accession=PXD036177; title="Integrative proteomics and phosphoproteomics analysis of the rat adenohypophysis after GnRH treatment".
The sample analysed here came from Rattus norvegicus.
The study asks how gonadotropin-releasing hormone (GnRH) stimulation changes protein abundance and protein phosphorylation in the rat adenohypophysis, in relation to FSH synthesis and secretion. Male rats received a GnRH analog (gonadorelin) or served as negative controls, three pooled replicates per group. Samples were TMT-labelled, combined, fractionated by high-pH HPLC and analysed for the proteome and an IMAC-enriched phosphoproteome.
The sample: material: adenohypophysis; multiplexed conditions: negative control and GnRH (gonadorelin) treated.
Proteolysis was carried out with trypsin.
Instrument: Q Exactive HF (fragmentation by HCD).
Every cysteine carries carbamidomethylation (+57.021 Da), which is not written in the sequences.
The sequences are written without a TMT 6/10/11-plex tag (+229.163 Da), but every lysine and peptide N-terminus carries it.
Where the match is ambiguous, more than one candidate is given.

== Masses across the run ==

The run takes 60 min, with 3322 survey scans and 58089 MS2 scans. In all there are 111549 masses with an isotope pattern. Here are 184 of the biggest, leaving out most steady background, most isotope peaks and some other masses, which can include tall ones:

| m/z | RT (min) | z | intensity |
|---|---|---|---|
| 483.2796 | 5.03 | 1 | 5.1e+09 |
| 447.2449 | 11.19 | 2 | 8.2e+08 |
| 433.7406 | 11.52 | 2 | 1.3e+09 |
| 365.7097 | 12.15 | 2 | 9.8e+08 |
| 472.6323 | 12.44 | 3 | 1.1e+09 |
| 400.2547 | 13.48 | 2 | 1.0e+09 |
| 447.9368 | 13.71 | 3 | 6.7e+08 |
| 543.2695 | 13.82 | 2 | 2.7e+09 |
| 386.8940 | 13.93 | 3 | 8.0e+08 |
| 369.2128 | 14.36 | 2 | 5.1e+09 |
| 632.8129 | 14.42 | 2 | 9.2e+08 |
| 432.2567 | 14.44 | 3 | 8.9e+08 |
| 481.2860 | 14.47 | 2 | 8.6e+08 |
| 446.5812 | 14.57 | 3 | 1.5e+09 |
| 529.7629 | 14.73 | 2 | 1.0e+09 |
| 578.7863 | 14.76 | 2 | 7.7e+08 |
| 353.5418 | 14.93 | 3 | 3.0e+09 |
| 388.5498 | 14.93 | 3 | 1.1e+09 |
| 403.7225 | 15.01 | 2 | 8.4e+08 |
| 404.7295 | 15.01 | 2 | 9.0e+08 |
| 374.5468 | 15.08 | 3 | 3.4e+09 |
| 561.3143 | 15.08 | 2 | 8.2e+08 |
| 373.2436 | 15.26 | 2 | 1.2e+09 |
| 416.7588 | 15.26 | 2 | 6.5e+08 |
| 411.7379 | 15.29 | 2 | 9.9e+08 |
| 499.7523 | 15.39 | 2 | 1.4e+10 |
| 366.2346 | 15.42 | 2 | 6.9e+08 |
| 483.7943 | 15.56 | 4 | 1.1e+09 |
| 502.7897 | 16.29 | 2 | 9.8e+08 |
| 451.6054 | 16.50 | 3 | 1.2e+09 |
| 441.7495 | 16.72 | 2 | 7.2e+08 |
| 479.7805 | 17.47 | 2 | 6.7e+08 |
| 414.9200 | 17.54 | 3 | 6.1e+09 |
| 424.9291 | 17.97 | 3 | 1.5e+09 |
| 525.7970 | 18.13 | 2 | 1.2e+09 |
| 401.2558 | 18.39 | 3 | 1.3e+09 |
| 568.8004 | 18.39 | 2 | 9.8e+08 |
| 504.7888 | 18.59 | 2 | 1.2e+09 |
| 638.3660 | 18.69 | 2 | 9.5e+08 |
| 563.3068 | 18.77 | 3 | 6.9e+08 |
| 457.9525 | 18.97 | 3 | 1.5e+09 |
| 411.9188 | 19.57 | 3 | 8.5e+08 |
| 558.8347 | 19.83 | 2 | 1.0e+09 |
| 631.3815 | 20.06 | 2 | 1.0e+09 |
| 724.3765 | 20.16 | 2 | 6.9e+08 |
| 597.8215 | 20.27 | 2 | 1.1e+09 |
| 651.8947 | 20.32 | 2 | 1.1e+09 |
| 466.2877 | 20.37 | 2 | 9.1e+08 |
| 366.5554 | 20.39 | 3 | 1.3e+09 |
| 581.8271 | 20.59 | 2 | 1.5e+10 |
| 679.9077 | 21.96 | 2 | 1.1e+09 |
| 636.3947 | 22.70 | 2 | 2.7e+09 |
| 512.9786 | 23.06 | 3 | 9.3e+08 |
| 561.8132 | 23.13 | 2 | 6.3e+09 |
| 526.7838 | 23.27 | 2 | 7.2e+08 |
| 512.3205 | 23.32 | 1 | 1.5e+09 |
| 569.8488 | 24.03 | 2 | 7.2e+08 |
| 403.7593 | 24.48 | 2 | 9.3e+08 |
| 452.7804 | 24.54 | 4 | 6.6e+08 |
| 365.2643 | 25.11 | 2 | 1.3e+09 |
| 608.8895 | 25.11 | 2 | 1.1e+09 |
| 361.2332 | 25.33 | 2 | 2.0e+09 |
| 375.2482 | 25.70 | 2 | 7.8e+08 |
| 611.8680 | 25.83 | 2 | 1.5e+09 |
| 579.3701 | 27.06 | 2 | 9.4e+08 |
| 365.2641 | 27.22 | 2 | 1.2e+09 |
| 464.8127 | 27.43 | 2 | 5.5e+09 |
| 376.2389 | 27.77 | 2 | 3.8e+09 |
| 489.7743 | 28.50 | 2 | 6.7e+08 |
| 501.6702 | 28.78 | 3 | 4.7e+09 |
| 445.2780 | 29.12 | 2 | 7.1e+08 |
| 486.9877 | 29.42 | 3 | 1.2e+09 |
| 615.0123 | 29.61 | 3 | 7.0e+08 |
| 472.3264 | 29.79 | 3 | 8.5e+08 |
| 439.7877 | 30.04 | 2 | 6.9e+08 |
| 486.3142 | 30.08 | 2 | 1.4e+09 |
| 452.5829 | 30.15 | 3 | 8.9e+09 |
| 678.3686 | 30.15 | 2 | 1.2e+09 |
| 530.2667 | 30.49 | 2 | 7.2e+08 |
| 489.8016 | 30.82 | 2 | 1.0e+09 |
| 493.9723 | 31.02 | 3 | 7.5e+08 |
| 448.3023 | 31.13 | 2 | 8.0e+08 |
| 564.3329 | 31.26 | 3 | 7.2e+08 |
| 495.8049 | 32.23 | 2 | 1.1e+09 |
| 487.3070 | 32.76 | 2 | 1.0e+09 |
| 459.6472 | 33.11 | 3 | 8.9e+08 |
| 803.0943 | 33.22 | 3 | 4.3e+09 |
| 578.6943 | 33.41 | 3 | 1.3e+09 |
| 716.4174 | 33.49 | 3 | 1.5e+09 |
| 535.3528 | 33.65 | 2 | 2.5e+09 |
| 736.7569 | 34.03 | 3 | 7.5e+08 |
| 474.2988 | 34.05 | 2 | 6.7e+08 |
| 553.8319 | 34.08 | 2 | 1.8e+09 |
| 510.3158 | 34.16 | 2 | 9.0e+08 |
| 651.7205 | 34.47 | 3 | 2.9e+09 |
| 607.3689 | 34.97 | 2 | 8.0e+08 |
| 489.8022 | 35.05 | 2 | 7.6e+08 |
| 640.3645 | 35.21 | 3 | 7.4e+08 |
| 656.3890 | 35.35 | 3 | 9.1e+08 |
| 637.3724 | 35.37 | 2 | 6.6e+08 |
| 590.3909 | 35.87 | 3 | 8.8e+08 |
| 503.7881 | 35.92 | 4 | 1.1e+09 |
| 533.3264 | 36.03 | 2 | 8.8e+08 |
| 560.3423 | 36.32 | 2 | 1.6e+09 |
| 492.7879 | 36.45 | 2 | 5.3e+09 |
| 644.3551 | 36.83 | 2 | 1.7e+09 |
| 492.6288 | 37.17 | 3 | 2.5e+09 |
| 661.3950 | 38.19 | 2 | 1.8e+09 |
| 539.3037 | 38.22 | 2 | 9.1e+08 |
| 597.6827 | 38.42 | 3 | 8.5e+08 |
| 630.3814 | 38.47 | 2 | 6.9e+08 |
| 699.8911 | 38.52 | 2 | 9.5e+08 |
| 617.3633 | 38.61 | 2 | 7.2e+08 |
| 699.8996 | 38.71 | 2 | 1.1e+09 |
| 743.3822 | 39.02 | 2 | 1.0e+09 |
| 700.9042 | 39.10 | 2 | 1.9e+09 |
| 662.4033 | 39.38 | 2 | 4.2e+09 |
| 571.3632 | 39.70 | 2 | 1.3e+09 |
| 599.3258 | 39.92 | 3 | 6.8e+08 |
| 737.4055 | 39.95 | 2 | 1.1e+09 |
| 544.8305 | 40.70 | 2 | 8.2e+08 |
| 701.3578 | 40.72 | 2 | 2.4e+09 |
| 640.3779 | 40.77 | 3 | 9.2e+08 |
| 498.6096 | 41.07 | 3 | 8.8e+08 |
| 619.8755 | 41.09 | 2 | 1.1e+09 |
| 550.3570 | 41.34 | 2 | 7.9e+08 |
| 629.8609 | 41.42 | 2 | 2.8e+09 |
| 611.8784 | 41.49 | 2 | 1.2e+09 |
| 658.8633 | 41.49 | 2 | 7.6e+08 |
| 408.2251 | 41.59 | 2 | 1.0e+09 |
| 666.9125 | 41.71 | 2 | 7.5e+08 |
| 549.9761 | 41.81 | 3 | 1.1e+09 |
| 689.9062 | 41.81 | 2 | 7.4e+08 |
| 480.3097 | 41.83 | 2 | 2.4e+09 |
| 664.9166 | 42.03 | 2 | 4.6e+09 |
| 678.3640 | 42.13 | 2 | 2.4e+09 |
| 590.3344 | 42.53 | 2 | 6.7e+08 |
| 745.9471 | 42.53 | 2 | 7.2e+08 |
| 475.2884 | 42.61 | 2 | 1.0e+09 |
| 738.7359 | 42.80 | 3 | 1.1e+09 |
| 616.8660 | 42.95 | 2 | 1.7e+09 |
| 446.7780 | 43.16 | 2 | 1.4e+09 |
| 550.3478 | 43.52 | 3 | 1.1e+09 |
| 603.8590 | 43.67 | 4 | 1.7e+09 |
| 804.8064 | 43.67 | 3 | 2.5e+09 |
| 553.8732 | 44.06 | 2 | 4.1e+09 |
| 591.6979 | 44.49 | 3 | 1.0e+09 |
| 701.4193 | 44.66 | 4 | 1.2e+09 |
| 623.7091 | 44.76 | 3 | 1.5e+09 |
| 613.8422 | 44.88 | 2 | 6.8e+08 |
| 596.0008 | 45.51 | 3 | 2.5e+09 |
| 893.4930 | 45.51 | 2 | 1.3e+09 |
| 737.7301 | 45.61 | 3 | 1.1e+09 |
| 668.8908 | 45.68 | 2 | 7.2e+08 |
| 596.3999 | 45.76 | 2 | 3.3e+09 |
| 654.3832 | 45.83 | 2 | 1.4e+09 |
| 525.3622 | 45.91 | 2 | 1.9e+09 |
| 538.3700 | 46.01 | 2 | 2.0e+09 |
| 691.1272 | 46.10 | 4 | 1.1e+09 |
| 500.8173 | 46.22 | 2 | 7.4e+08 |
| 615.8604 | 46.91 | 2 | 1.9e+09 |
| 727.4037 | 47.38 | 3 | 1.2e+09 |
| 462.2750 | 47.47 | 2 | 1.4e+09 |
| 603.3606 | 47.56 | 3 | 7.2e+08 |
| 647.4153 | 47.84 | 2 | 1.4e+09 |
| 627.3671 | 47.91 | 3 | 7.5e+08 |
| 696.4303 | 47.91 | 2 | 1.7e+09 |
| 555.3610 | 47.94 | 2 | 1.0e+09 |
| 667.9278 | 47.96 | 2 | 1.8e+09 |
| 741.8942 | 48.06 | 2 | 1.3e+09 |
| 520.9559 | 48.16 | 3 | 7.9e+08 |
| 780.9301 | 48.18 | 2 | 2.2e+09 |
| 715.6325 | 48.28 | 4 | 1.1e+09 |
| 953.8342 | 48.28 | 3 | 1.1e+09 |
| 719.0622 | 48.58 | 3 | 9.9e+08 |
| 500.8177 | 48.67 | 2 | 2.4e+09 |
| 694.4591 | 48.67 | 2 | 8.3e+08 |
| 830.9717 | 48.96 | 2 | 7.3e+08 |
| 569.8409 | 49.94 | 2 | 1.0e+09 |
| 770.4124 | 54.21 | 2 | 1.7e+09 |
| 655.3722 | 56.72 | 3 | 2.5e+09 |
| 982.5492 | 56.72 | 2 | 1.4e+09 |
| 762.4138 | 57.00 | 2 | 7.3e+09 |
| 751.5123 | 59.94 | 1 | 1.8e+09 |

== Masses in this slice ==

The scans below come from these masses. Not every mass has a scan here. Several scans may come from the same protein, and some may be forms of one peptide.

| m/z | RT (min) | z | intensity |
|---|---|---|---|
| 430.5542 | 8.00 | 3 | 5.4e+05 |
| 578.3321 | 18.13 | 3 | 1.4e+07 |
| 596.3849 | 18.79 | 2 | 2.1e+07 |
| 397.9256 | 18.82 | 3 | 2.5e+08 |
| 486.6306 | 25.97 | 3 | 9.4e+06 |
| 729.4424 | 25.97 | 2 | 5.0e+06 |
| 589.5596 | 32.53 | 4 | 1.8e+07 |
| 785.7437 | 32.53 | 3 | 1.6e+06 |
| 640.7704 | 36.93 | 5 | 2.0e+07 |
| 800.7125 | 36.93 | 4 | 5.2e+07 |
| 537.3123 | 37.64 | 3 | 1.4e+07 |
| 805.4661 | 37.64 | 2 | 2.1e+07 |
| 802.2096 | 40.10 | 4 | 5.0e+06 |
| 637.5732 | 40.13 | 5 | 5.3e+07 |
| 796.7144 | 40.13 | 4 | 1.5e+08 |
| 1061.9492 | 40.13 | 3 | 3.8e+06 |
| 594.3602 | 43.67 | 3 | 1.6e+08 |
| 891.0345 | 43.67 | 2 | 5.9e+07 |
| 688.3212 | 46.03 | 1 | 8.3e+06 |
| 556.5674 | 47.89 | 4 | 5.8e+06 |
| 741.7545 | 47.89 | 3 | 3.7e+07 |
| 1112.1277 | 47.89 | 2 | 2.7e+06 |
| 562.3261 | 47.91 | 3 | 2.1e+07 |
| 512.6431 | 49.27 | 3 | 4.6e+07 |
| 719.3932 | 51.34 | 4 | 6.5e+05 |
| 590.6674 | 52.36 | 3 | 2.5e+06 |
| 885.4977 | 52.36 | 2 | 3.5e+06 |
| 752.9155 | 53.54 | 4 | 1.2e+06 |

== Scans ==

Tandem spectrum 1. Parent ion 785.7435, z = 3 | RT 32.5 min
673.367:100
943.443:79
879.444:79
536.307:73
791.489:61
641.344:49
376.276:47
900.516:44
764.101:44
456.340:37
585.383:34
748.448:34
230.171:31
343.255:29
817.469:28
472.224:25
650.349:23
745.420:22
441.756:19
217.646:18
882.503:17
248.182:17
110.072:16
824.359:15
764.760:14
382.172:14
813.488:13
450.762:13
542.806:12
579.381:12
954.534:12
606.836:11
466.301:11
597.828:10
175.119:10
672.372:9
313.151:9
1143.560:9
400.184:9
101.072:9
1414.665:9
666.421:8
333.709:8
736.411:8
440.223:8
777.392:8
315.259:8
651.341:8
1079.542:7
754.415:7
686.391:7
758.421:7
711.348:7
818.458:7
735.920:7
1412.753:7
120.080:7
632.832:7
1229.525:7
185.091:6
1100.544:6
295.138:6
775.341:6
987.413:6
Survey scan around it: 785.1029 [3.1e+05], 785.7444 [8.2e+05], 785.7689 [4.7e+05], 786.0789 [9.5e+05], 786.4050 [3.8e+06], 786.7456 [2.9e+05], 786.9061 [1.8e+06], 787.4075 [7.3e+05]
Candidate sequences:
  VHLSFSPSQSLPASQTHM[Oxidation]R	almost certain, 99%
Annotated peaks: [(101.07, "Q immonium"), (110.07, "H immonium"), (120.08, "F immonium"), (175.12, "y1"), (230.17, "tag ion"), (313.15, "internal PSQ"), (333.71, "b4++"), (400.18, "internal SPSQ"), (440.22, "y8-CH4SO++"), (441.76, "b6-H2O++"), (450.76, "b6++"), (466.30, "b2"), (472.22, "y8++"), (542.81, "b8++"), (579.38, "b3"), (597.83, "b9-H2O++"), (606.84, "b9++"), (641.34, "b10-H2O++"), (650.35, "b10++"), (666.42, "b4"), (775.34, "y6"), (813.49, "b5"), (879.44, "y8-CH4SO"), (882.50, "b6-H2O"), (900.52, "b6"), (943.44, "y8"), (1143.56, "y10"), (1412.75, "b11")]

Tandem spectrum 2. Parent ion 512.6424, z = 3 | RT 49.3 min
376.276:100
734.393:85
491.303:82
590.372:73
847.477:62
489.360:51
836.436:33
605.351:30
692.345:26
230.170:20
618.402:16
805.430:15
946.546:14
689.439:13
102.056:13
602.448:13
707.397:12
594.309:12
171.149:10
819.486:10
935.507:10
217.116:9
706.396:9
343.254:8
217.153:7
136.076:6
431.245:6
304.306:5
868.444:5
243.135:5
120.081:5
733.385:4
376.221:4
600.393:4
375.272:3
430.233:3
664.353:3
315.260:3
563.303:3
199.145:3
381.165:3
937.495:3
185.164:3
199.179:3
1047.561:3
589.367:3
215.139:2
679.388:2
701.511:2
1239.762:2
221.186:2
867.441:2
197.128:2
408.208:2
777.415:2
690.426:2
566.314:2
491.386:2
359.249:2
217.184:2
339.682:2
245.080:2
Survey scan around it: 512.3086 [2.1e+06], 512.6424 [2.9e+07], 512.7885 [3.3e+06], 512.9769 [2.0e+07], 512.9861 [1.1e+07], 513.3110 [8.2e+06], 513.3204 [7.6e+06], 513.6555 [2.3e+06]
Candidate sequences:
  LFDELVVDK	almost certain, 99%
Annotated peaks: [(102.06, "E immonium"), (120.08, "F immonium"), (171.15, "internal VV-CO"), (199.15, "internal VV"), (215.14, "internal EL-CO"), (230.17, "tag ion"), (243.14, "internal EL"), (315.26, "a1"), (343.25, "b1"), (359.25, "y1-NH3"), (376.28, "y1"), (491.30, "y2"), (590.37, "y3"), (605.35, "b3"), (689.44, "y4"), (706.40, "a4"), (734.39, "b4"), (819.49, "a5"), (847.48, "b5"), (946.55, "b6")]
Apparently also in the isolation window: NSYLEVLLK [z=3] - b2 431.25, y2 489.36, b3 594.31, y3 602.45, y4 701.51, b4 707.40, b5 836.44, b6 935.51

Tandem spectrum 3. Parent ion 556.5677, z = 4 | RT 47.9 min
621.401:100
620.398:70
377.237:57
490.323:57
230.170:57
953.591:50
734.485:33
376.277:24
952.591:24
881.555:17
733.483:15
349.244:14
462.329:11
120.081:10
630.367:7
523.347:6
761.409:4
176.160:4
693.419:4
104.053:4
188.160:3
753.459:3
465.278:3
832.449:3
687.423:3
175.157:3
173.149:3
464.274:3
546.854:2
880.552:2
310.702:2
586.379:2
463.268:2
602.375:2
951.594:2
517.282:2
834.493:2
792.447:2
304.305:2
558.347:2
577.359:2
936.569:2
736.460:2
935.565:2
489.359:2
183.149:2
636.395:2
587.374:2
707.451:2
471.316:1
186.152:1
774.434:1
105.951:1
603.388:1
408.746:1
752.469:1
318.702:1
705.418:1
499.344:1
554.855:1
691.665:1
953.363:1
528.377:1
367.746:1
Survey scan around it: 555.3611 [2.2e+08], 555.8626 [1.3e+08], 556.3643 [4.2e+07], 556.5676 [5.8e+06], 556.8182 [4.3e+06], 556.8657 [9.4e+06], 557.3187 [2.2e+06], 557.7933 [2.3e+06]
Candidate sequences:
  QLSFSLSAEPIQGPYK	highly likely, 90%
Annotated peaks: [(120.08, "F immonium"), (230.17, "tag ion"), (318.70, "y3++"), (376.28, "y1"), (471.32, "b2"), (558.35, "b3"), (636.40, "y3"), (693.42, "y4"), (705.42, "b4"), (774.43, "b5-H2O"), (792.45, "b5")]

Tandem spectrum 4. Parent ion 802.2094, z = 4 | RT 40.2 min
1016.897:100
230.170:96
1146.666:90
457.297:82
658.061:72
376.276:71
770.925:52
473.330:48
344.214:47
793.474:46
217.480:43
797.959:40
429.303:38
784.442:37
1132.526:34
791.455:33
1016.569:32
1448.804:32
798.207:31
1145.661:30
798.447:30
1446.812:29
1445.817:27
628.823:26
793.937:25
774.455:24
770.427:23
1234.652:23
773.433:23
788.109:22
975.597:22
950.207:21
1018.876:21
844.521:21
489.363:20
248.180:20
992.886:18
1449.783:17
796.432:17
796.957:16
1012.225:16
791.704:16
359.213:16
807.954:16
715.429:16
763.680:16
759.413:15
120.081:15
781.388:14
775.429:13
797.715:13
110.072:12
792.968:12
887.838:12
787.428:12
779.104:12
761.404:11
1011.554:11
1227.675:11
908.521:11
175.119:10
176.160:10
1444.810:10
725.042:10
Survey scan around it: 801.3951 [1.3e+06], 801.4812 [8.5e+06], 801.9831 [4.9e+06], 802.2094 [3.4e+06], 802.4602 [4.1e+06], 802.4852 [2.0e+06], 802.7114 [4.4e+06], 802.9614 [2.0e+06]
Candidate sequences:
  ESVVFVQTDKPMYKPGQSVK + a sodium ion in place of a proton (+21.982 Da) (site open)	about even, 40%
Annotated peaks: [(120.08, "F immonium"), (230.17, "tag ion"), (359.21, "b1"), (376.28, "y1"), (773.43, "b5-H2O"), (788.11, "b14+++"), (791.46, "b5"), (796.96, "y10++"), (797.72, "p-H2O++++"), (797.96, "p-NH3++++"), (798.21, "p-NH3++++ isotope"), (798.45, "b10-H2O++"), (844.52, "y6"), (887.84, "y17+++"), (975.60, "y11++")]

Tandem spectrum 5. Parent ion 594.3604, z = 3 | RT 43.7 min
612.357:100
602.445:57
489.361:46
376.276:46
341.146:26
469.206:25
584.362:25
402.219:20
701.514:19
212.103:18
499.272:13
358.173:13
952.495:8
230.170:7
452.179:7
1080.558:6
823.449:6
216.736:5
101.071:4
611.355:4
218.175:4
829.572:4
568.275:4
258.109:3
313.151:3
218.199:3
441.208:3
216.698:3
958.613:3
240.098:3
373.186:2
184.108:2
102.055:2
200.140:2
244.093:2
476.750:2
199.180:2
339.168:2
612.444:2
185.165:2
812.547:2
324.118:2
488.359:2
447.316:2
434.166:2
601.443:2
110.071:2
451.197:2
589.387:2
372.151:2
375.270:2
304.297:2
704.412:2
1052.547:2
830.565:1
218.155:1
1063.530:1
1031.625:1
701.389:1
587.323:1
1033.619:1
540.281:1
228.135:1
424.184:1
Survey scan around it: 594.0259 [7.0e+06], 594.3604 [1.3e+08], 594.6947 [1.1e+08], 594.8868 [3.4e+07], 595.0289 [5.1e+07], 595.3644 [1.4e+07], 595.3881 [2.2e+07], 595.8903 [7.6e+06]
Candidate sequences:
  GDPIPNEQVLIK	almost certain, 99%
Annotated peaks: [(101.07, "Q immonium"), (102.06, "E immonium"), (184.11, "internal PN-CO"), (200.14, "internal QV-CO"), (212.10, "internal PN"), (228.14, "internal QV"), (230.17, "tag ion"), (240.10, "internal EQ-H2O"), (244.09, "internal NE"), (258.11, "internal EQ"), (341.15, "internal PNE"), (372.15, "internal NEQ"), (376.28, "y1"), (402.22, "b2"), (469.21, "internal PNEQ"), (489.36, "y2"), (499.27, "b3"), (568.28, "internal PNEQV"), (584.36, "a4"), (602.45, "y3"), (612.36, "b4"), (701.51, "y4"), (812.55, "y5-NH3"), (823.45, "b6"), (829.57, "y5"), (952.50, "b7"), (958.61, "y6"), (1063.53, "b8-NH3"), (1080.56, "b8")]

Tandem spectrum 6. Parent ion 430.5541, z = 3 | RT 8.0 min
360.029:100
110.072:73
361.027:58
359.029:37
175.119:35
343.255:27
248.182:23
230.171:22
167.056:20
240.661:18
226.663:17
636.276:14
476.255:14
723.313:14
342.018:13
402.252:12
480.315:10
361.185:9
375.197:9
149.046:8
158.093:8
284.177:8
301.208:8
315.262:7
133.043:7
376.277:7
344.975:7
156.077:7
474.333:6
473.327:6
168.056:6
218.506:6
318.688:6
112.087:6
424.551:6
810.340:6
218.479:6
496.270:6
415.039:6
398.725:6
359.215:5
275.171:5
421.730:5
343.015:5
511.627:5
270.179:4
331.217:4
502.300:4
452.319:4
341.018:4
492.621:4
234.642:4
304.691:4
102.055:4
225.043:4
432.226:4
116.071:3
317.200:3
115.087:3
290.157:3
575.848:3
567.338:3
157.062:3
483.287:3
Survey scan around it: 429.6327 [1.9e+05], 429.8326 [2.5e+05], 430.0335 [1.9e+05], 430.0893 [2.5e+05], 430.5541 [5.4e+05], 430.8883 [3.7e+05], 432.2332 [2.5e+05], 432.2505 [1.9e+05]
Candidate sequences:
  IHSSCTAER	almost certain, 99%
Annotated peaks: [(102.06, "E immonium"), (110.07, "H immonium"), (112.09, "R-NH3 immonium"), (133.04, "C(cam) immonium"), (158.09, "y1-NH3"), (175.12, "y1"), (230.17, "tag ion"), (240.66, "b2++"), (275.17, "b3-H2O++"), (284.18, "b3++"), (315.26, "a1"), (318.69, "b4-H2O++"), (343.26, "b1"), (375.20, "y3"), (424.55, "p-H2O+++"), (452.32, "a2"), (476.26, "y4"), (480.32, "b2"), (567.34, "b3"), (636.28, "y5"), (723.31, "y6"), (810.34, "y7")]

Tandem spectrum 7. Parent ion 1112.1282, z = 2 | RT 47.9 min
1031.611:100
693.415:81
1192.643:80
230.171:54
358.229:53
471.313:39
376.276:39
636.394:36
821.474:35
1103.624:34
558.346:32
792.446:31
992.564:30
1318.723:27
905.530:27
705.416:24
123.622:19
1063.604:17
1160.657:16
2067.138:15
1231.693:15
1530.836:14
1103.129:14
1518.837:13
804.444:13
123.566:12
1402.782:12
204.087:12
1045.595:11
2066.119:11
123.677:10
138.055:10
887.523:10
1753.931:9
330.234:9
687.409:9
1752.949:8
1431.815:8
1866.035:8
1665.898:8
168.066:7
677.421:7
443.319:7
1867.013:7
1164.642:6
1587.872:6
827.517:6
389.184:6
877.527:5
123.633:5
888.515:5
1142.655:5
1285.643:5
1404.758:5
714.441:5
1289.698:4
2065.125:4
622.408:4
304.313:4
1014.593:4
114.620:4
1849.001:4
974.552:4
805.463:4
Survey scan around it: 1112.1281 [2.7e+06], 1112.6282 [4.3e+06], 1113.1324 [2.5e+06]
The same neutral mass as scan 3, in a different charge state and at about the same time. The peaks in common include scan 3's b2, b3, b4, b5, y1, y3 and y4.
Candidate sequences:
  QLSFSLSAEPIQGPYK	almost certain, 99%
Annotated peaks: [(230.17, "tag ion"), (330.23, "a1"), (358.23, "b1"), (376.28, "y1"), (443.32, "a2"), (471.31, "b2"), (558.35, "b3"), (636.39, "y3"), (677.42, "a4"), (687.41, "b4-H2O"), (693.42, "y4"), (705.42, "b4"), (792.45, "b5"), (804.44, "y5-NH3"), (821.47, "y5"), (887.52, "b6-H2O"), (905.53, "b6"), (974.55, "b7-H2O"), (992.56, "b7"), (1014.59, "y7-NH3"), (1031.61, "y7"), (1045.60, "b8-H2O"), (1063.60, "b8"), (1103.13, "p-H2O++"), (1103.62, "p-NH3++"), (1160.66, "y8"), (1164.64, "a9"), (1192.64, "b9"), (1231.69, "y9"), (1289.70, "b10"), (1318.72, "y10"), (1402.78, "b11"), (1431.82, "y11"), (1518.84, "y12"), (1530.84, "b12"), (1587.87, "b13"), (1665.90, "y13"), (1752.95, "y14"), (1849.00, "y15-NH3"), (1866.04, "y15")]

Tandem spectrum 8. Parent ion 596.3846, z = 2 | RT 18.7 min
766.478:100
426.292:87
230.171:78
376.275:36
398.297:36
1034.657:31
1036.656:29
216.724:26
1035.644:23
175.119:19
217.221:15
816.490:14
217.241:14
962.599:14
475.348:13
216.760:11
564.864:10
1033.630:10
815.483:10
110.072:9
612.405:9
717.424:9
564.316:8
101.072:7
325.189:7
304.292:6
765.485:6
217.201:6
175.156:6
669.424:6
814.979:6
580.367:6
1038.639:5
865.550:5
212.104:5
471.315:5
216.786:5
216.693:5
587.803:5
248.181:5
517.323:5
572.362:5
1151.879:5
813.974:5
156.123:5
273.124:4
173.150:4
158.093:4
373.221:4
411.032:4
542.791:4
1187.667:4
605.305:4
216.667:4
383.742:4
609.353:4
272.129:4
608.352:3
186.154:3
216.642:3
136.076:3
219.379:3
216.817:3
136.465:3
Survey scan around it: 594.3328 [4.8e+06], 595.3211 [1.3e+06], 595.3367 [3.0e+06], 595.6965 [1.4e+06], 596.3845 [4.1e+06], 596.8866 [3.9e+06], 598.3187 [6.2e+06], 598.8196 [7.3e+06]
Candidate sequences:
  PVPGHVK	almost certain, 99%
Annotated peaks: [(110.07, "H immonium"), (230.17, "tag ion"), (376.28, "y1"), (383.74, "y5++"), (398.30, "a2"), (426.29, "b2"), (475.35, "y2"), (580.37, "b4"), (612.41, "y3"), (669.42, "y4"), (717.42, "b5"), (766.48, "y5"), (816.49, "b6"), (865.55, "y6")]

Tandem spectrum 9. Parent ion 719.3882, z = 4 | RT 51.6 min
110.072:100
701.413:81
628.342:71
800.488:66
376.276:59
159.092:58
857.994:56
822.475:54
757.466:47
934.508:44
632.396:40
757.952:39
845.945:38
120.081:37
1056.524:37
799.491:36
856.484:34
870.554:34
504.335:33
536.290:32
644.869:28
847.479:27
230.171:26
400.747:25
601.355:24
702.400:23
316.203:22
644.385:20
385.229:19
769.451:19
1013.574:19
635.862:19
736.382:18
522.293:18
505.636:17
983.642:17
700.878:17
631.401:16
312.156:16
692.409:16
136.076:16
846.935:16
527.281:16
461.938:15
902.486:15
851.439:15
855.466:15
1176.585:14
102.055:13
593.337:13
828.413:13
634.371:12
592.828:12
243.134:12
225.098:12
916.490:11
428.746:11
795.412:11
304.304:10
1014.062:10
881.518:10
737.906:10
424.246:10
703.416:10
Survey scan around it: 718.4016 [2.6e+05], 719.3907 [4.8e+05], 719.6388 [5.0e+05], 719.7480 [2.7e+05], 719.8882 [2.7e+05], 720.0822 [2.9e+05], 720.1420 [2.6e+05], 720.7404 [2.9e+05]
Candidate sequences:
  IFIDESHITDAFTWLSHQQK	almost certain, 99%
Annotated peaks: [(102.06, "E immonium"), (110.07, "H immonium"), (120.08, "F immonium"), (159.09, "W immonium"), (230.17, "tag ion"), (376.28, "y1"), (385.23, "y4++"), (428.75, "y5++"), (504.34, "y2"), (527.28, "b7-H2O++"), (536.29, "b7++"), (592.83, "b8++"), (632.40, "y3"), (736.38, "b11++"), (737.91, "y10++"), (769.45, "y4"), (795.41, "y11++"), (845.95, "y12++"), (847.48, "b5"), (851.44, "b13-H2O++"), (856.48, "y5"), (902.49, "y13++"), (916.49, "b6-H2O"), (934.51, "b6")]

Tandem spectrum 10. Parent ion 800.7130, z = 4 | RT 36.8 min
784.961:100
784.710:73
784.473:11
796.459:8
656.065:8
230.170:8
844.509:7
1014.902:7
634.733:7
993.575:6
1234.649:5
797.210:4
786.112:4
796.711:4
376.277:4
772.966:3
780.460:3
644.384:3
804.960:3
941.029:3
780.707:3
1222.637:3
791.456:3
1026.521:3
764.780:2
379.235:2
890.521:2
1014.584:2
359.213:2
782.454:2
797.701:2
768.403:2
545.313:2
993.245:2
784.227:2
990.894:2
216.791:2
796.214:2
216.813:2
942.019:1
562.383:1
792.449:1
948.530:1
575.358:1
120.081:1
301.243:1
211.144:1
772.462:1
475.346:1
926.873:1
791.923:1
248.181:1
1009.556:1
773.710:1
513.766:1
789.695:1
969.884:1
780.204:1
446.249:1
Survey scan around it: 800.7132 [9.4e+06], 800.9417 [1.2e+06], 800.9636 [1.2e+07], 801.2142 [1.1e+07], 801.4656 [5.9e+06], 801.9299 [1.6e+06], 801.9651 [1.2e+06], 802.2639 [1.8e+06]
Candidate sequences:
  ESVVFVQTDKPM[Oxidation]YKPGQSVK	almost certain, 99%
Annotated peaks: [(120.08, "F immonium"), (230.17, "tag ion"), (359.21, "b1"), (376.28, "y1"), (446.25, "b2"), (475.35, "y2"), (545.31, "b3"), (562.38, "y3"), (644.38, "b4"), (656.07, "y11+++"), (772.97, "y10-CH4SO++"), (784.71, "p-CH4SO++++"), (784.96, "p-CH4SO++++ isotope"), (786.11, "b14+++"), (791.46, "b5"), (796.21, "p-H2O++++"), (796.46, "b10++"), (804.96, "y10++"), (844.51, "y6"), (890.52, "b6"), (1234.65, "b9")]

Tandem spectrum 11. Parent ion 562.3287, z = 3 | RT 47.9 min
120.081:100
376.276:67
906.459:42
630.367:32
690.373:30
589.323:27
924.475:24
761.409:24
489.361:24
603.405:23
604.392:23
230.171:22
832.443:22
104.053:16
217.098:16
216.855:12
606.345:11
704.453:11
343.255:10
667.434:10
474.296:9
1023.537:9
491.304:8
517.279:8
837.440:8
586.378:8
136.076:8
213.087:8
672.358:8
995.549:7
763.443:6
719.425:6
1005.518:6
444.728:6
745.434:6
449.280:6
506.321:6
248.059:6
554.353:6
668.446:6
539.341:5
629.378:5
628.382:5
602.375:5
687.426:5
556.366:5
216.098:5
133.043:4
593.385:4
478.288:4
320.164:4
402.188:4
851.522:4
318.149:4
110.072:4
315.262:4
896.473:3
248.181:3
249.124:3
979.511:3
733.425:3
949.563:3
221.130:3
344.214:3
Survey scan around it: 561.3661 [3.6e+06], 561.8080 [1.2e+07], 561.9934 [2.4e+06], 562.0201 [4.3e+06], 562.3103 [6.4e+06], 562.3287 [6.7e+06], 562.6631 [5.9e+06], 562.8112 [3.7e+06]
Candidate sequences:
  ETGLMAFTNLK as its M+2 isotope	almost certain, 99%
Annotated peaks: [(104.05, "M immonium"), (120.08, "F immonium"), (216.10, "internal TN"), (221.13, "internal FT-CO"), (230.17, "tag ion"), (249.12, "internal FT"), (320.16, "internal AFT"), (344.21, "y4-NH3++"), (376.28, "y1"), (489.36, "y2"), (517.28, "b3"), (586.38, "y3-NH3"), (602.38, "a4"), (603.41, "y3"), (630.37, "b4"), (687.43, "y4-NH3"), (704.45, "y4"), (761.41, "b5"), (832.44, "b6"), (851.52, "y5"), (979.51, "b7")]

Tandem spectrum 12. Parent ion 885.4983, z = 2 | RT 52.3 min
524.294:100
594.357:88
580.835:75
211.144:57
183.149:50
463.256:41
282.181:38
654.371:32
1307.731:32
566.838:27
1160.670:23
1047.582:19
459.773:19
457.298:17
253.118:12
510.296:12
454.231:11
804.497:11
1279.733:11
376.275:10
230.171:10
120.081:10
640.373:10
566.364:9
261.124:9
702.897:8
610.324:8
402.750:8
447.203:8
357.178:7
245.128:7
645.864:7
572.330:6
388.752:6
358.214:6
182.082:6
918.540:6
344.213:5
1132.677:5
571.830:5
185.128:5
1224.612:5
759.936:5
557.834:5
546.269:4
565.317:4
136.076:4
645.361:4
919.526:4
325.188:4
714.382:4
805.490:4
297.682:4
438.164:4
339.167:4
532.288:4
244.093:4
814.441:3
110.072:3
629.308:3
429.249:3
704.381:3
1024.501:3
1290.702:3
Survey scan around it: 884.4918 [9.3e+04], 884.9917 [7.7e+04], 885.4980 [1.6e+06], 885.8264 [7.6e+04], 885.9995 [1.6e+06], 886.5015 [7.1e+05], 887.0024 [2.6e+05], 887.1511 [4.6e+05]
Candidate sequences:
  NLHPLNELFPLAY	almost certain, 99%
Annotated peaks: [(110.07, "H immonium"), (120.08, "F immonium"), (136.08, "Y immonium"), (182.08, "y1"), (183.15, "internal PL-CO"), (185.13, "internal LA"), (211.14, "internal PL"), (230.17, "tag ion"), (244.09, "internal NE"), (245.13, "internal FP"), (253.12, "y2"), (282.18, "internal PLA"), (325.19, "internal PLN"), (339.17, "internal LNE-H2O"), (344.21, "b1"), (357.18, "internal LNE"), (358.21, "internal LFP"), (429.25, "internal FPLA"), (454.23, "internal PLNE"), (457.30, "b2"), (459.77, "b6++"), (463.26, "y4"), (524.29, "b7++"), (566.36, "a3"), (571.83, "b8-H2O++"), (572.33, "b8-H2O++ isotope"), (580.84, "b8++"), (594.36, "b3"), (610.32, "y5"), (645.36, "b9-H2O++"), (645.86, "b9-NH3++"), (654.37, "b9++"), (702.90, "b10++"), (714.38, "internal PLNELF"), (804.50, "b5"), (918.54, "b6"), (1047.58, "b7"), (1132.68, "a8"), (1160.67, "b8"), (1279.73, "a9"), (1290.70, "b9-NH3"), (1307.73, "b9")]

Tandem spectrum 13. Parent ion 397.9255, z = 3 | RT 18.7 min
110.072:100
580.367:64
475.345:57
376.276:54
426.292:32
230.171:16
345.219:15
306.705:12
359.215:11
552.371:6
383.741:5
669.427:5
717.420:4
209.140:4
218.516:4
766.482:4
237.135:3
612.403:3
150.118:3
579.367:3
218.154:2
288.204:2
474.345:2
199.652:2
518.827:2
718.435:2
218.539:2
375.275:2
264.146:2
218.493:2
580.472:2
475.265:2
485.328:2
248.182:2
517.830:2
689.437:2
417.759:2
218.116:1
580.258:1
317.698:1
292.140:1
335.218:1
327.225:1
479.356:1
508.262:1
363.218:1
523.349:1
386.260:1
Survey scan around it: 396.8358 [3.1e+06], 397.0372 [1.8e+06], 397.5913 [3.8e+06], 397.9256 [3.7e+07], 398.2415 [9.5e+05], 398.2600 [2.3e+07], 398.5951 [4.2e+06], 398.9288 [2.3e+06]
The same neutral mass as scan 8, in a different charge state and at about the same time. Shared peaks include that scan's b4, b5, y1, y2, y3, y4, y5 and y5++.
Candidate sequences:
  PVPGHVK	almost certain, 99%
Annotated peaks: [(110.07, "H immonium"), (209.14, "internal HV-CO"), (230.17, "tag ion"), (237.14, "internal HV"), (292.14, "internal PGH"), (306.71, "y3++"), (327.23, "b1"), (335.22, "y4++"), (359.22, "b5++"), (376.28, "y1"), (383.74, "y5++"), (426.29, "b2"), (475.35, "y2"), (523.35, "b3"), (552.37, "a4"), (580.37, "b4"), (612.40, "y3"), (669.43, "y4"), (717.42, "b5"), (766.48, "y5")]

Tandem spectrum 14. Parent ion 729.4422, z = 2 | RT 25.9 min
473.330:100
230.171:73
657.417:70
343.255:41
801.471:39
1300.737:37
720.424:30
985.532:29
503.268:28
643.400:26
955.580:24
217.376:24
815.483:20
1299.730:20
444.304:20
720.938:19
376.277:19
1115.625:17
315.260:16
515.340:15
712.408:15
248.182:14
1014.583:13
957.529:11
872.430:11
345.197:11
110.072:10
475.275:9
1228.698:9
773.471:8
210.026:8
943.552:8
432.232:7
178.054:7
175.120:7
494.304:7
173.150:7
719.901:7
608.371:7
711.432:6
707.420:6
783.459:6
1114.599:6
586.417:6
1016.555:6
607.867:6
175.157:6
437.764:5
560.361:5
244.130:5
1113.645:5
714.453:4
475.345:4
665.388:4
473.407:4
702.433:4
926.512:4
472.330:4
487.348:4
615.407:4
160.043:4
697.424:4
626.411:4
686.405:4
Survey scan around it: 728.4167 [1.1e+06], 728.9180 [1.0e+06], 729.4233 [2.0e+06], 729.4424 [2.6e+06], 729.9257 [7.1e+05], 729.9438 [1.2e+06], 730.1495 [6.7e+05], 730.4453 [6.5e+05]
Candidate sequences:
  LTAQSAPSPK	almost certain, 99%
Annotated peaks: [(230.17, "tag ion"), (315.26, "a1"), (343.26, "b1"), (376.28, "y1"), (444.30, "b2"), (473.33, "y2"), (487.35, "a3"), (515.34, "b3"), (560.36, "y3"), (615.41, "a4"), (643.40, "b4"), (657.42, "y4"), (711.43, "y5-NH3"), (773.47, "a6"), (783.46, "b6-H2O"), (801.47, "b6"), (815.48, "y6"), (926.51, "y7-NH3"), (943.55, "y7"), (1014.58, "y8"), (1115.63, "y9")]

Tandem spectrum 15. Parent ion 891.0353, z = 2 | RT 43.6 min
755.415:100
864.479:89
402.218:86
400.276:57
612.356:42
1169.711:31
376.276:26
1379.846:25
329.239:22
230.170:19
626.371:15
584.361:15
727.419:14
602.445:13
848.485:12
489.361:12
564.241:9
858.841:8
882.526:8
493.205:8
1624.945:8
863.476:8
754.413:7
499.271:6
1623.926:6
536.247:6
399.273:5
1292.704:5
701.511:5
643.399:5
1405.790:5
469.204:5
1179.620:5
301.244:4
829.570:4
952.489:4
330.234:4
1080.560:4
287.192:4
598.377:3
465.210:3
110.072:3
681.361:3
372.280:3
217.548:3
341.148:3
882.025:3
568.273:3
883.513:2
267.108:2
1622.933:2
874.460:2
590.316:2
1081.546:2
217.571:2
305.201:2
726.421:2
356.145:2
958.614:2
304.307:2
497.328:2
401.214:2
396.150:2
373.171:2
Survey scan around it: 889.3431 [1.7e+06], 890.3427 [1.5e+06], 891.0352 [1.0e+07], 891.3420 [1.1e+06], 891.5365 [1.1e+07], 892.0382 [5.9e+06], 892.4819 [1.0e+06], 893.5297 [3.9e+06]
Same neutral mass as scan 5, at another charge and at about the same time. The peaks in common include that scan's b7, b8, y1, y2, y3, y4, y5 and y6.
Candidate sequences:
  GDPIPNEQVLIK	almost certain, 99%
Annotated peaks: [(230.17, "tag ion"), (287.19, "b1"), (341.15, "internal PNE"), (376.28, "y1"), (402.22, "b2"), (469.20, "internal PNEQ"), (489.36, "y2"), (499.27, "b3"), (568.27, "internal PNEQV"), (584.36, "a4"), (602.45, "y3"), (612.36, "b4"), (681.36, "internal PNEQVL"), (701.51, "y4"), (829.57, "y5"), (882.03, "p-H2O++"), (882.53, "p-NH3++"), (952.49, "b7"), (958.61, "y6"), (1080.56, "b8"), (1169.71, "y8"), (1179.62, "b9"), (1292.70, "b10"), (1379.85, "y10"), (1405.79, "b11")]

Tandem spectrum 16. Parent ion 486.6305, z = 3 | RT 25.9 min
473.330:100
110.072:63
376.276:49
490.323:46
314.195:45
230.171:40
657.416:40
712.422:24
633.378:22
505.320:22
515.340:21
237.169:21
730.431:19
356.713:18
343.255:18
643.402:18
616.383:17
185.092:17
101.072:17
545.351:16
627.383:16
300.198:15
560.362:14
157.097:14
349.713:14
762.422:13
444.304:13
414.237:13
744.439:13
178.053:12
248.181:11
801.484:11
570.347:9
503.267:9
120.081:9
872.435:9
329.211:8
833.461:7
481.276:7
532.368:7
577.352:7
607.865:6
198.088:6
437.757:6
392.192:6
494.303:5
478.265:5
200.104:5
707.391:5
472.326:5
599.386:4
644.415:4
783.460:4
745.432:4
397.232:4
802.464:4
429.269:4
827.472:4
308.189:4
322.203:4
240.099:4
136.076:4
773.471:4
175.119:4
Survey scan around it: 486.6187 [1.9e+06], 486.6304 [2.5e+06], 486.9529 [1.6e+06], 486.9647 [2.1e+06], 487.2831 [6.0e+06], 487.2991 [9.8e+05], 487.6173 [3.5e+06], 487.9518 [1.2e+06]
The same neutral mass as scan 14, at another charge and at about the same time. Recurring here: that scan's b1, b2, b3, b4, y1, y2, y3 and y4.
Candidate sequences:
  LTAQSAPSPK	almost certain, 99%
Annotated peaks: [(101.07, "Q immonium"), (230.17, "tag ion"), (237.17, "y2++"), (329.21, "y4++"), (343.26, "b1"), (376.28, "y1"), (444.30, "b2"), (473.33, "y2"), (515.34, "b3"), (560.36, "y3"), (643.40, "b4"), (657.42, "y4"), (712.42, "b5-H2O"), (730.43, "b5"), (783.46, "b6-H2O")]
Apparently also in the isolation window: LFHAEQEK [z=3] - b2 490.32, y2 505.32, b3 627.38, y3 633.38, y4 762.42, y5 833.46

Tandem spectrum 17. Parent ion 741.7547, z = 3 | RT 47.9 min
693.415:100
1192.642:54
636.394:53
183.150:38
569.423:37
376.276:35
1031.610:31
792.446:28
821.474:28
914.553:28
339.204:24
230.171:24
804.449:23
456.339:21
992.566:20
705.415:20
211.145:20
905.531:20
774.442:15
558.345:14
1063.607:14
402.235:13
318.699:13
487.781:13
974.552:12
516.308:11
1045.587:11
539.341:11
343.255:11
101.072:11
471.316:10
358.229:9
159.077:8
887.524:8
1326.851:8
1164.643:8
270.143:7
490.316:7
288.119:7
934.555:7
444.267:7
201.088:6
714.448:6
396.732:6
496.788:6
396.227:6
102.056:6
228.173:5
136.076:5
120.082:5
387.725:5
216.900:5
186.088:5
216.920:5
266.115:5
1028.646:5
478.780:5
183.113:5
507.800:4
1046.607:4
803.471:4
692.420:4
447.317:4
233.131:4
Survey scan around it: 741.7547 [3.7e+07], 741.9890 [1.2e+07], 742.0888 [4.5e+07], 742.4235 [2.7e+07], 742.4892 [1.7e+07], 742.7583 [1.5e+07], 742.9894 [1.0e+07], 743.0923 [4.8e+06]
The same neutral mass as scan 7, at another charge and at about the same time. The peaks in common include scan 7's b7, b8, b9, y1, y3, y4, y5 and y7.
Candidate sequences:
  QLSFSLSAEPIQGPYK	almost certain, 99%
Annotated peaks: [(101.07, "Q immonium"), (102.06, "E immonium"), (120.08, "F immonium"), (136.08, "Y immonium"), (159.08, "internal SA"), (183.15, "internal PI-CO"), (186.09, "internal QG"), (201.09, "internal AE"), (211.15, "internal PI"), (230.17, "tag ion"), (288.12, "internal SAE"), (318.70, "y3++"), (339.20, "internal PIQ"), (358.23, "b1"), (376.28, "y1"), (396.23, "internal PIQG"), (471.32, "b2"), (507.80, "y7-NH3++"), (516.31, "y7++"), (539.34, "y2"), (558.35, "b3"), (636.39, "y3"), (693.42, "y4"), (705.42, "b4"), (774.44, "b5-H2O"), (792.45, "b5"), (804.45, "y5-NH3"), (821.47, "y5"), (887.52, "b6-H2O"), (905.53, "b6"), (934.56, "y6"), (974.55, "b7-H2O"), (992.57, "b7"), (1031.61, "y7"), (1045.59, "b8-H2O"), (1063.61, "b8"), (1164.64, "a9"), (1192.64, "b9")]

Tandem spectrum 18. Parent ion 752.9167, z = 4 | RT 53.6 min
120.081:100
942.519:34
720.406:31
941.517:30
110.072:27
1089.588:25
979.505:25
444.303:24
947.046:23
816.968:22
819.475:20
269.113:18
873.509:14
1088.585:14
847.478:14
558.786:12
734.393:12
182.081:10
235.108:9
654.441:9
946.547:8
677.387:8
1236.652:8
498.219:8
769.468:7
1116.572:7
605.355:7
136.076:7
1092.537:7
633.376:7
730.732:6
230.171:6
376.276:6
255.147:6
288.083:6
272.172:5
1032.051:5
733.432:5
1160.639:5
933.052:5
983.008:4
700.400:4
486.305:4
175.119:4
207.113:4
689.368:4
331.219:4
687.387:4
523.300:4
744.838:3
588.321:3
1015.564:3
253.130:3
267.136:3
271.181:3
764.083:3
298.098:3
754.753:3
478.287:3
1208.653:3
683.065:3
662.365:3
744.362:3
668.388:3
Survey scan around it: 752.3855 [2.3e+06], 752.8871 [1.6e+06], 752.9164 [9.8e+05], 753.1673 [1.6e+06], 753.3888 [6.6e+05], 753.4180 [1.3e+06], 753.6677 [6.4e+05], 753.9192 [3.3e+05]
Relative to scan 2, this peptide measures about 1472.73 Da heavier. Shared peaks include that scan's b3, b4, b5 and b6.
Candidate sequences:
  LFDELVVDKDLFHCVSFTIPR	almost certain, 99%
Annotated peaks: [(110.07, "H immonium"), (120.08, "F immonium"), (175.12, "y1"), (207.11, "internal SF-CO"), (230.17, "tag ion"), (235.11, "internal SF"), (255.15, "y2-NH3"), (272.17, "y2"), (298.10, "internal HC"), (486.31, "y4"), (558.79, "y9++"), (588.32, "internal DKD"), (605.36, "b3"), (633.38, "y5"), (677.39, "b13+++"), (687.39, "internal VDKD"), (720.41, "y6"), (730.73, "b14+++"), (734.39, "b4"), (816.97, "b10++"), (819.48, "y7"), (847.48, "b5"), (873.51, "b11++"), (946.55, "b6"), (947.05, "b12++"), (979.51, "y8"), (1015.56, "b13++"), (1032.05, "y15++"), (1116.57, "y9"), (1160.64, "b8")]

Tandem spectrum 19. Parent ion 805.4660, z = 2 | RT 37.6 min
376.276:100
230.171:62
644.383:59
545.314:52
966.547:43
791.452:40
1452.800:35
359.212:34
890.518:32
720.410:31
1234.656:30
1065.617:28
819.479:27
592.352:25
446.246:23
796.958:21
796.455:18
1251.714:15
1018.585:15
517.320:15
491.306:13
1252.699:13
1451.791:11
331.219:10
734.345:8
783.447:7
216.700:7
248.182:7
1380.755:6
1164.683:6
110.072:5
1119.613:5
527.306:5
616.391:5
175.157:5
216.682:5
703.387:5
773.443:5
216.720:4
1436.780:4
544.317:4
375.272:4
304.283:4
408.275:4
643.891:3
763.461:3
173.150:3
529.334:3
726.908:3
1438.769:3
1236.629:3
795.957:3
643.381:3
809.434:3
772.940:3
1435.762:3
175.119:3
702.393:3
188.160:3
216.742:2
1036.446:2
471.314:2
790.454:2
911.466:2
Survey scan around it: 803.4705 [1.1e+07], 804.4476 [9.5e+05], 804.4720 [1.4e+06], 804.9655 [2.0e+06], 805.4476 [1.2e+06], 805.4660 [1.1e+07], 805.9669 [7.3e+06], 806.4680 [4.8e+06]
Against scan 10, the neutral mass is about 1589.91 Da lighter. Shared peaks include that scan's b1, b2, b3, b4, b5, b6, b9 and y1.
Candidate sequences:
  ESVVFVQTDK	almost certain, 99%
Annotated peaks: [(230.17, "tag ion"), (331.22, "a1"), (359.21, "b1"), (376.28, "y1"), (446.25, "b2"), (491.31, "y2"), (517.32, "a3"), (527.31, "b3-H2O"), (545.31, "b3"), (592.35, "y3"), (616.39, "a4"), (644.38, "b4"), (702.39, "y4-H2O"), (703.39, "y4-NH3"), (720.41, "y4"), (763.46, "a5"), (773.44, "b5-H2O"), (791.45, "b5"), (796.46, "p-H2O++"), (796.96, "p-NH3++"), (819.48, "y5"), (890.52, "b6"), (966.55, "y6"), (1018.59, "b7"), (1065.62, "y7"), (1164.68, "y8"), (1234.66, "b9"), (1251.71, "y9")]

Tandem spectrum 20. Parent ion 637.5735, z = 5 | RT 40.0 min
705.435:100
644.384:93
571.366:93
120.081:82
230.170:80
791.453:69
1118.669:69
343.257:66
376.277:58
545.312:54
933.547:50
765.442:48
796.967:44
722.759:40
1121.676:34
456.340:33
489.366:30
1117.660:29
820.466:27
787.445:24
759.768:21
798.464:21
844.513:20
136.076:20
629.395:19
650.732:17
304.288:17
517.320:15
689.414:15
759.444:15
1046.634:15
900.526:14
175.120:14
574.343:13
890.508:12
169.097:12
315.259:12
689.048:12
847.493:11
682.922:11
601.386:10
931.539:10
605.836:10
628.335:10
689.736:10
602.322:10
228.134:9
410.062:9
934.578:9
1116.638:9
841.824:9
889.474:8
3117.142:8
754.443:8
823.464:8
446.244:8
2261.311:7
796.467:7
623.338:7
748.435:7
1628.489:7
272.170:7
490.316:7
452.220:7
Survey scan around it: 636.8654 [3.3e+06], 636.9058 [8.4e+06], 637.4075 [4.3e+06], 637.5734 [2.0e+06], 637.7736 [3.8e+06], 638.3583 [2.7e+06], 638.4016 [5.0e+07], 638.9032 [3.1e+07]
Compared with scan 10, this peptide measures about 15.99 Da lighter. Shared peaks include scan 10's b2, b3, b4, b5, b6, b10++, y1 and y6. Moved by the same mass, divided by the ion's charge: that scan's y10++ to 796.97, y11+++ to 650.73.
Candidate sequences:
  ESVVFVQTDKPMYKPGQSVK	almost certain, 99%
Annotated peaks: [(120.08, "F immonium"), (136.08, "Y immonium"), (228.13, "internal VQ"), (230.17, "tag ion"), (376.28, "y1"), (446.24, "b2"), (517.32, "a3"), (545.31, "b3"), (574.34, "internal TDK"), (601.39, "y7++"), (644.38, "b4"), (650.73, "y11+++"), (682.92, "y8++"), (722.76, "y13+++"), (748.44, "y9++"), (765.44, "y14+++"), (787.45, "b10-H2O++"), (791.45, "b5"), (796.47, "b10++"), (796.97, "y10++"), (798.46, "y15+++"), (844.51, "y6"), (847.49, "y16+++"), (890.51, "b6")]

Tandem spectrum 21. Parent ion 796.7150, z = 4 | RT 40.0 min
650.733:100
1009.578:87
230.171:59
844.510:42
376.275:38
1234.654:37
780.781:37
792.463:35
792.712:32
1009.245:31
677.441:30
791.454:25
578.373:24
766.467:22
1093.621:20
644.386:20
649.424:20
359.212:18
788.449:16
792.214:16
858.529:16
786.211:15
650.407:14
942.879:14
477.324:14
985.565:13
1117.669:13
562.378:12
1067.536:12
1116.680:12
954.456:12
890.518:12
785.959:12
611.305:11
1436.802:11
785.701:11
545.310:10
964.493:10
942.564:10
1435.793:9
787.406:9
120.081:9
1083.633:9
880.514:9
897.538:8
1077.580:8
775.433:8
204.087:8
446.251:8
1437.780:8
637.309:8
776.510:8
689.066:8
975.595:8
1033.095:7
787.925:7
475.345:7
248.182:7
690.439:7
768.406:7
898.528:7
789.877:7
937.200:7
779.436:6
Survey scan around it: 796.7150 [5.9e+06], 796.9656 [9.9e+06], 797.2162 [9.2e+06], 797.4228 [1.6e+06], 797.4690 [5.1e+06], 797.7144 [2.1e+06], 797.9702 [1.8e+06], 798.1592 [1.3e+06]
Same neutral mass as scan 20, in a different charge state and at about the same time. Recurring here: that scan's b2, b3, b4, b5, b6, y1, y6 and y11+++.
Candidate sequences:
  ESVVFVQTDKPMYKPGQSVK	almost certain, 99%
Annotated peaks: [(120.08, "F immonium"), (230.17, "tag ion"), (359.21, "b1"), (376.28, "y1"), (446.25, "b2"), (475.35, "y2"), (545.31, "b3"), (562.38, "y3"), (644.39, "b4"), (650.73, "y11+++"), (690.44, "y4"), (780.78, "b14+++"), (788.45, "y10-NH3++"), (791.45, "b5"), (792.21, "p-H2O++++"), (792.46, "p-NH3++++"), (792.71, "p-NH3++++ isotope"), (844.51, "y6"), (880.51, "y17+++"), (890.52, "b6"), (975.60, "y11++"), (1083.63, "y13++"), (1234.65, "b9")]

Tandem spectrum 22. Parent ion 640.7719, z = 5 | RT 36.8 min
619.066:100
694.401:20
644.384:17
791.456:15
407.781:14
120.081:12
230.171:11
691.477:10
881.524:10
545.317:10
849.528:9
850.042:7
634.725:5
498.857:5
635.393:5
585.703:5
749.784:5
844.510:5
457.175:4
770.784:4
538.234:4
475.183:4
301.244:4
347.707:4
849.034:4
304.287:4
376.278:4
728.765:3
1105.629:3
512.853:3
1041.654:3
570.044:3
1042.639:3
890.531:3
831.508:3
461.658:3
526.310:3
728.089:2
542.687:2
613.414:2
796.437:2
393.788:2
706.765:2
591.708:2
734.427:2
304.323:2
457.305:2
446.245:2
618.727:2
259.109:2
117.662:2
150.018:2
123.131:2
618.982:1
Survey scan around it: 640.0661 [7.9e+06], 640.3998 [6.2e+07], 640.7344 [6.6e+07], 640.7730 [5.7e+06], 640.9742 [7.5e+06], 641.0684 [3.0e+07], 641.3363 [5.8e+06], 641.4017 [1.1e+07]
The same neutral mass as scan 10, in a different charge state and at about the same time. Shared peaks include that scan's b2, b3, b4, b5, b6, y1 and y6.
Candidate sequences:
  ESVVFVQTDKPM[Oxidation]YKPGQSVK	highly likely, 90%
Annotated peaks: [(120.08, "F immonium"), (230.17, "tag ion"), (376.28, "y1"), (446.25, "b2"), (545.32, "b3"), (644.38, "b4"), (694.40, "y12+++"), (728.09, "y13+++"), (770.78, "y14+++"), (791.46, "b5"), (796.44, "y10-NH3++"), (844.51, "y6"), (890.53, "b6")]

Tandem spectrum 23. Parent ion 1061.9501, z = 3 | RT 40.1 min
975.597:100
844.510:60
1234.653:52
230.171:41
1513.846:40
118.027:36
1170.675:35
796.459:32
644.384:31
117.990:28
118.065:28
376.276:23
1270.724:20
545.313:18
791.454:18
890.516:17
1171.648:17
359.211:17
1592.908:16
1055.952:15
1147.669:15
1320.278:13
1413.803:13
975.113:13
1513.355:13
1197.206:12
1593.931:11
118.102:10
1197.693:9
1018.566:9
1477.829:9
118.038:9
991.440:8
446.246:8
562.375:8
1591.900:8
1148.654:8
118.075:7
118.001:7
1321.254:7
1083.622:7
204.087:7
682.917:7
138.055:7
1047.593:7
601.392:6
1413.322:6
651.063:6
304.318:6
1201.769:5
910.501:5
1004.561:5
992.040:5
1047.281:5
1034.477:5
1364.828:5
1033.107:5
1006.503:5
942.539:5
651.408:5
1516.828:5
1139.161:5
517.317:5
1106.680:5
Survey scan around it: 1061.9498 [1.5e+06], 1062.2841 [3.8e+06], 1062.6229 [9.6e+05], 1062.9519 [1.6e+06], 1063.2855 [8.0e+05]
Same neutral mass as scan 21, in a different charge state and at about the same time. Shared peaks include that scan's b5, b6, b9, y1, y3, y6, y11++ and y13++.
Candidate sequences:
  ESVVFVQTDKPMYKPGQSVK	almost certain, 99%
Annotated peaks: [(230.17, "tag ion"), (359.21, "b1"), (376.28, "y1"), (446.25, "b2"), (517.32, "a3"), (545.31, "b3"), (562.38, "y3"), (601.39, "y7++"), (644.38, "b4"), (682.92, "y8++"), (791.45, "b5"), (796.46, "b10++"), (844.51, "y6"), (890.52, "b6"), (910.50, "b12++"), (975.60, "y11++"), (992.04, "b13++"), (1018.57, "b7"), (1033.11, "y12++"), (1055.95, "p-H2O+++"), (1083.62, "y13++"), (1139.16, "y14-NH3++"), (1147.67, "y14++"), (1170.68, "b14++"), (1197.21, "y15++"), (1201.77, "y7"), (1234.65, "b9"), (1270.72, "y16++"), (1320.28, "y17++"), (1364.83, "y8"), (1413.32, "y19++"), (1591.90, "b10"), (1592.91, "y10")]

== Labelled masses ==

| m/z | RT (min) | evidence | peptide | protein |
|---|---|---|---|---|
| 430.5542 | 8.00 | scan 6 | IHSSCTAER | A1i3 (or a close relative) |
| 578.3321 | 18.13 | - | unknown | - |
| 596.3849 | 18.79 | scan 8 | PVPGHVK | A1i3 (or a close relative) |
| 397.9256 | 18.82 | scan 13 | PVPGHVK | A1i3 (or a close relative) |
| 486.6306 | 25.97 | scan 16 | LTAQSAPSPK | a variant or close relative of A1i3 |
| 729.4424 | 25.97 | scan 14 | LTAQSAPSPK | a variant or close relative of A1i3 |
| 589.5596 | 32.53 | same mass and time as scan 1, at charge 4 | VHLSFSPSQSLPASQTHM[Oxidation]R | A1i3 (or a close relative) |
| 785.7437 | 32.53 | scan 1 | VHLSFSPSQSLPASQTHM[Oxidation]R | A1i3 (or a close relative) |
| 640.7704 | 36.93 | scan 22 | ESVVFVQTDKPM[Oxidation]YKPGQSVK | A1i3 (or a close relative) |
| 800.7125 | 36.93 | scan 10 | ESVVFVQTDKPM[Oxidation]YKPGQSVK | A1i3 (or a close relative) |
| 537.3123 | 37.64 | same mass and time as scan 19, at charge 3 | ESVVFVQTDK | A1i3 (or a close relative) |
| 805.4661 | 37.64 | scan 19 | ESVVFVQTDK | A1i3 (or a close relative) |
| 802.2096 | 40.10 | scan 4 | ESVVFVQTDKPMYKPGQSVK with a sodium ion in place of a proton (+21.982 Da) (unlocalised) (only a guess) | A1i3 (or a close relative), if the peptide is right |
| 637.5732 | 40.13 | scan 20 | ESVVFVQTDKPMYKPGQSVK | A1i3 (or a close relative) |
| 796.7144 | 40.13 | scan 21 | ESVVFVQTDKPMYKPGQSVK | A1i3 (or a close relative) |
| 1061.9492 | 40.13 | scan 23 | ESVVFVQTDKPMYKPGQSVK | A1i3 (or a close relative) |
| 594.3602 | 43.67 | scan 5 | GDPIPNEQVLIK | A1i3 |
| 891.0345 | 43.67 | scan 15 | GDPIPNEQVLIK | A1i3 |
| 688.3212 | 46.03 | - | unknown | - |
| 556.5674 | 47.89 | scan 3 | QLSFSLSAEPIQGPYK | A1i3 (or a close relative) |
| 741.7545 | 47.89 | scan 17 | QLSFSLSAEPIQGPYK | A1i3 (or a close relative) |
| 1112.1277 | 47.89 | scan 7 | QLSFSLSAEPIQGPYK | A1i3 (or a close relative) |
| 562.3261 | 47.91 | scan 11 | ETGLMAFTNLK as its M+2 isotope | A1i3 |
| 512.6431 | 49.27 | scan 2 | LFDELVVDK | A1i3 (or a close relative) |
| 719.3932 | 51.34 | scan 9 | IFIDESHITDAFTWLSHQQK | a variant or close relative of A1i3 |
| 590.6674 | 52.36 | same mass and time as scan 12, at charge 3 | NLHPLNELFPLAY | A1i3 (or a close relative) |
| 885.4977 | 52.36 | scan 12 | NLHPLNELFPLAY | A1i3 (or a close relative) |
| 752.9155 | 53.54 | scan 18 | LFDELVVDKDLFHCVSFTIPR | A1i3 |

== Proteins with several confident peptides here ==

- Scans 1, 2, 3, 5, 6, 7, 8, 9, 10, 11, 12, 13, 14, 15, 16, 17, 18, 19, 20, 21, 22 and 23: 13 peptides of Alpha-1-inhibitor 3 (A1i3, P14046) or of its close relatives. Scan 4 may belong here too.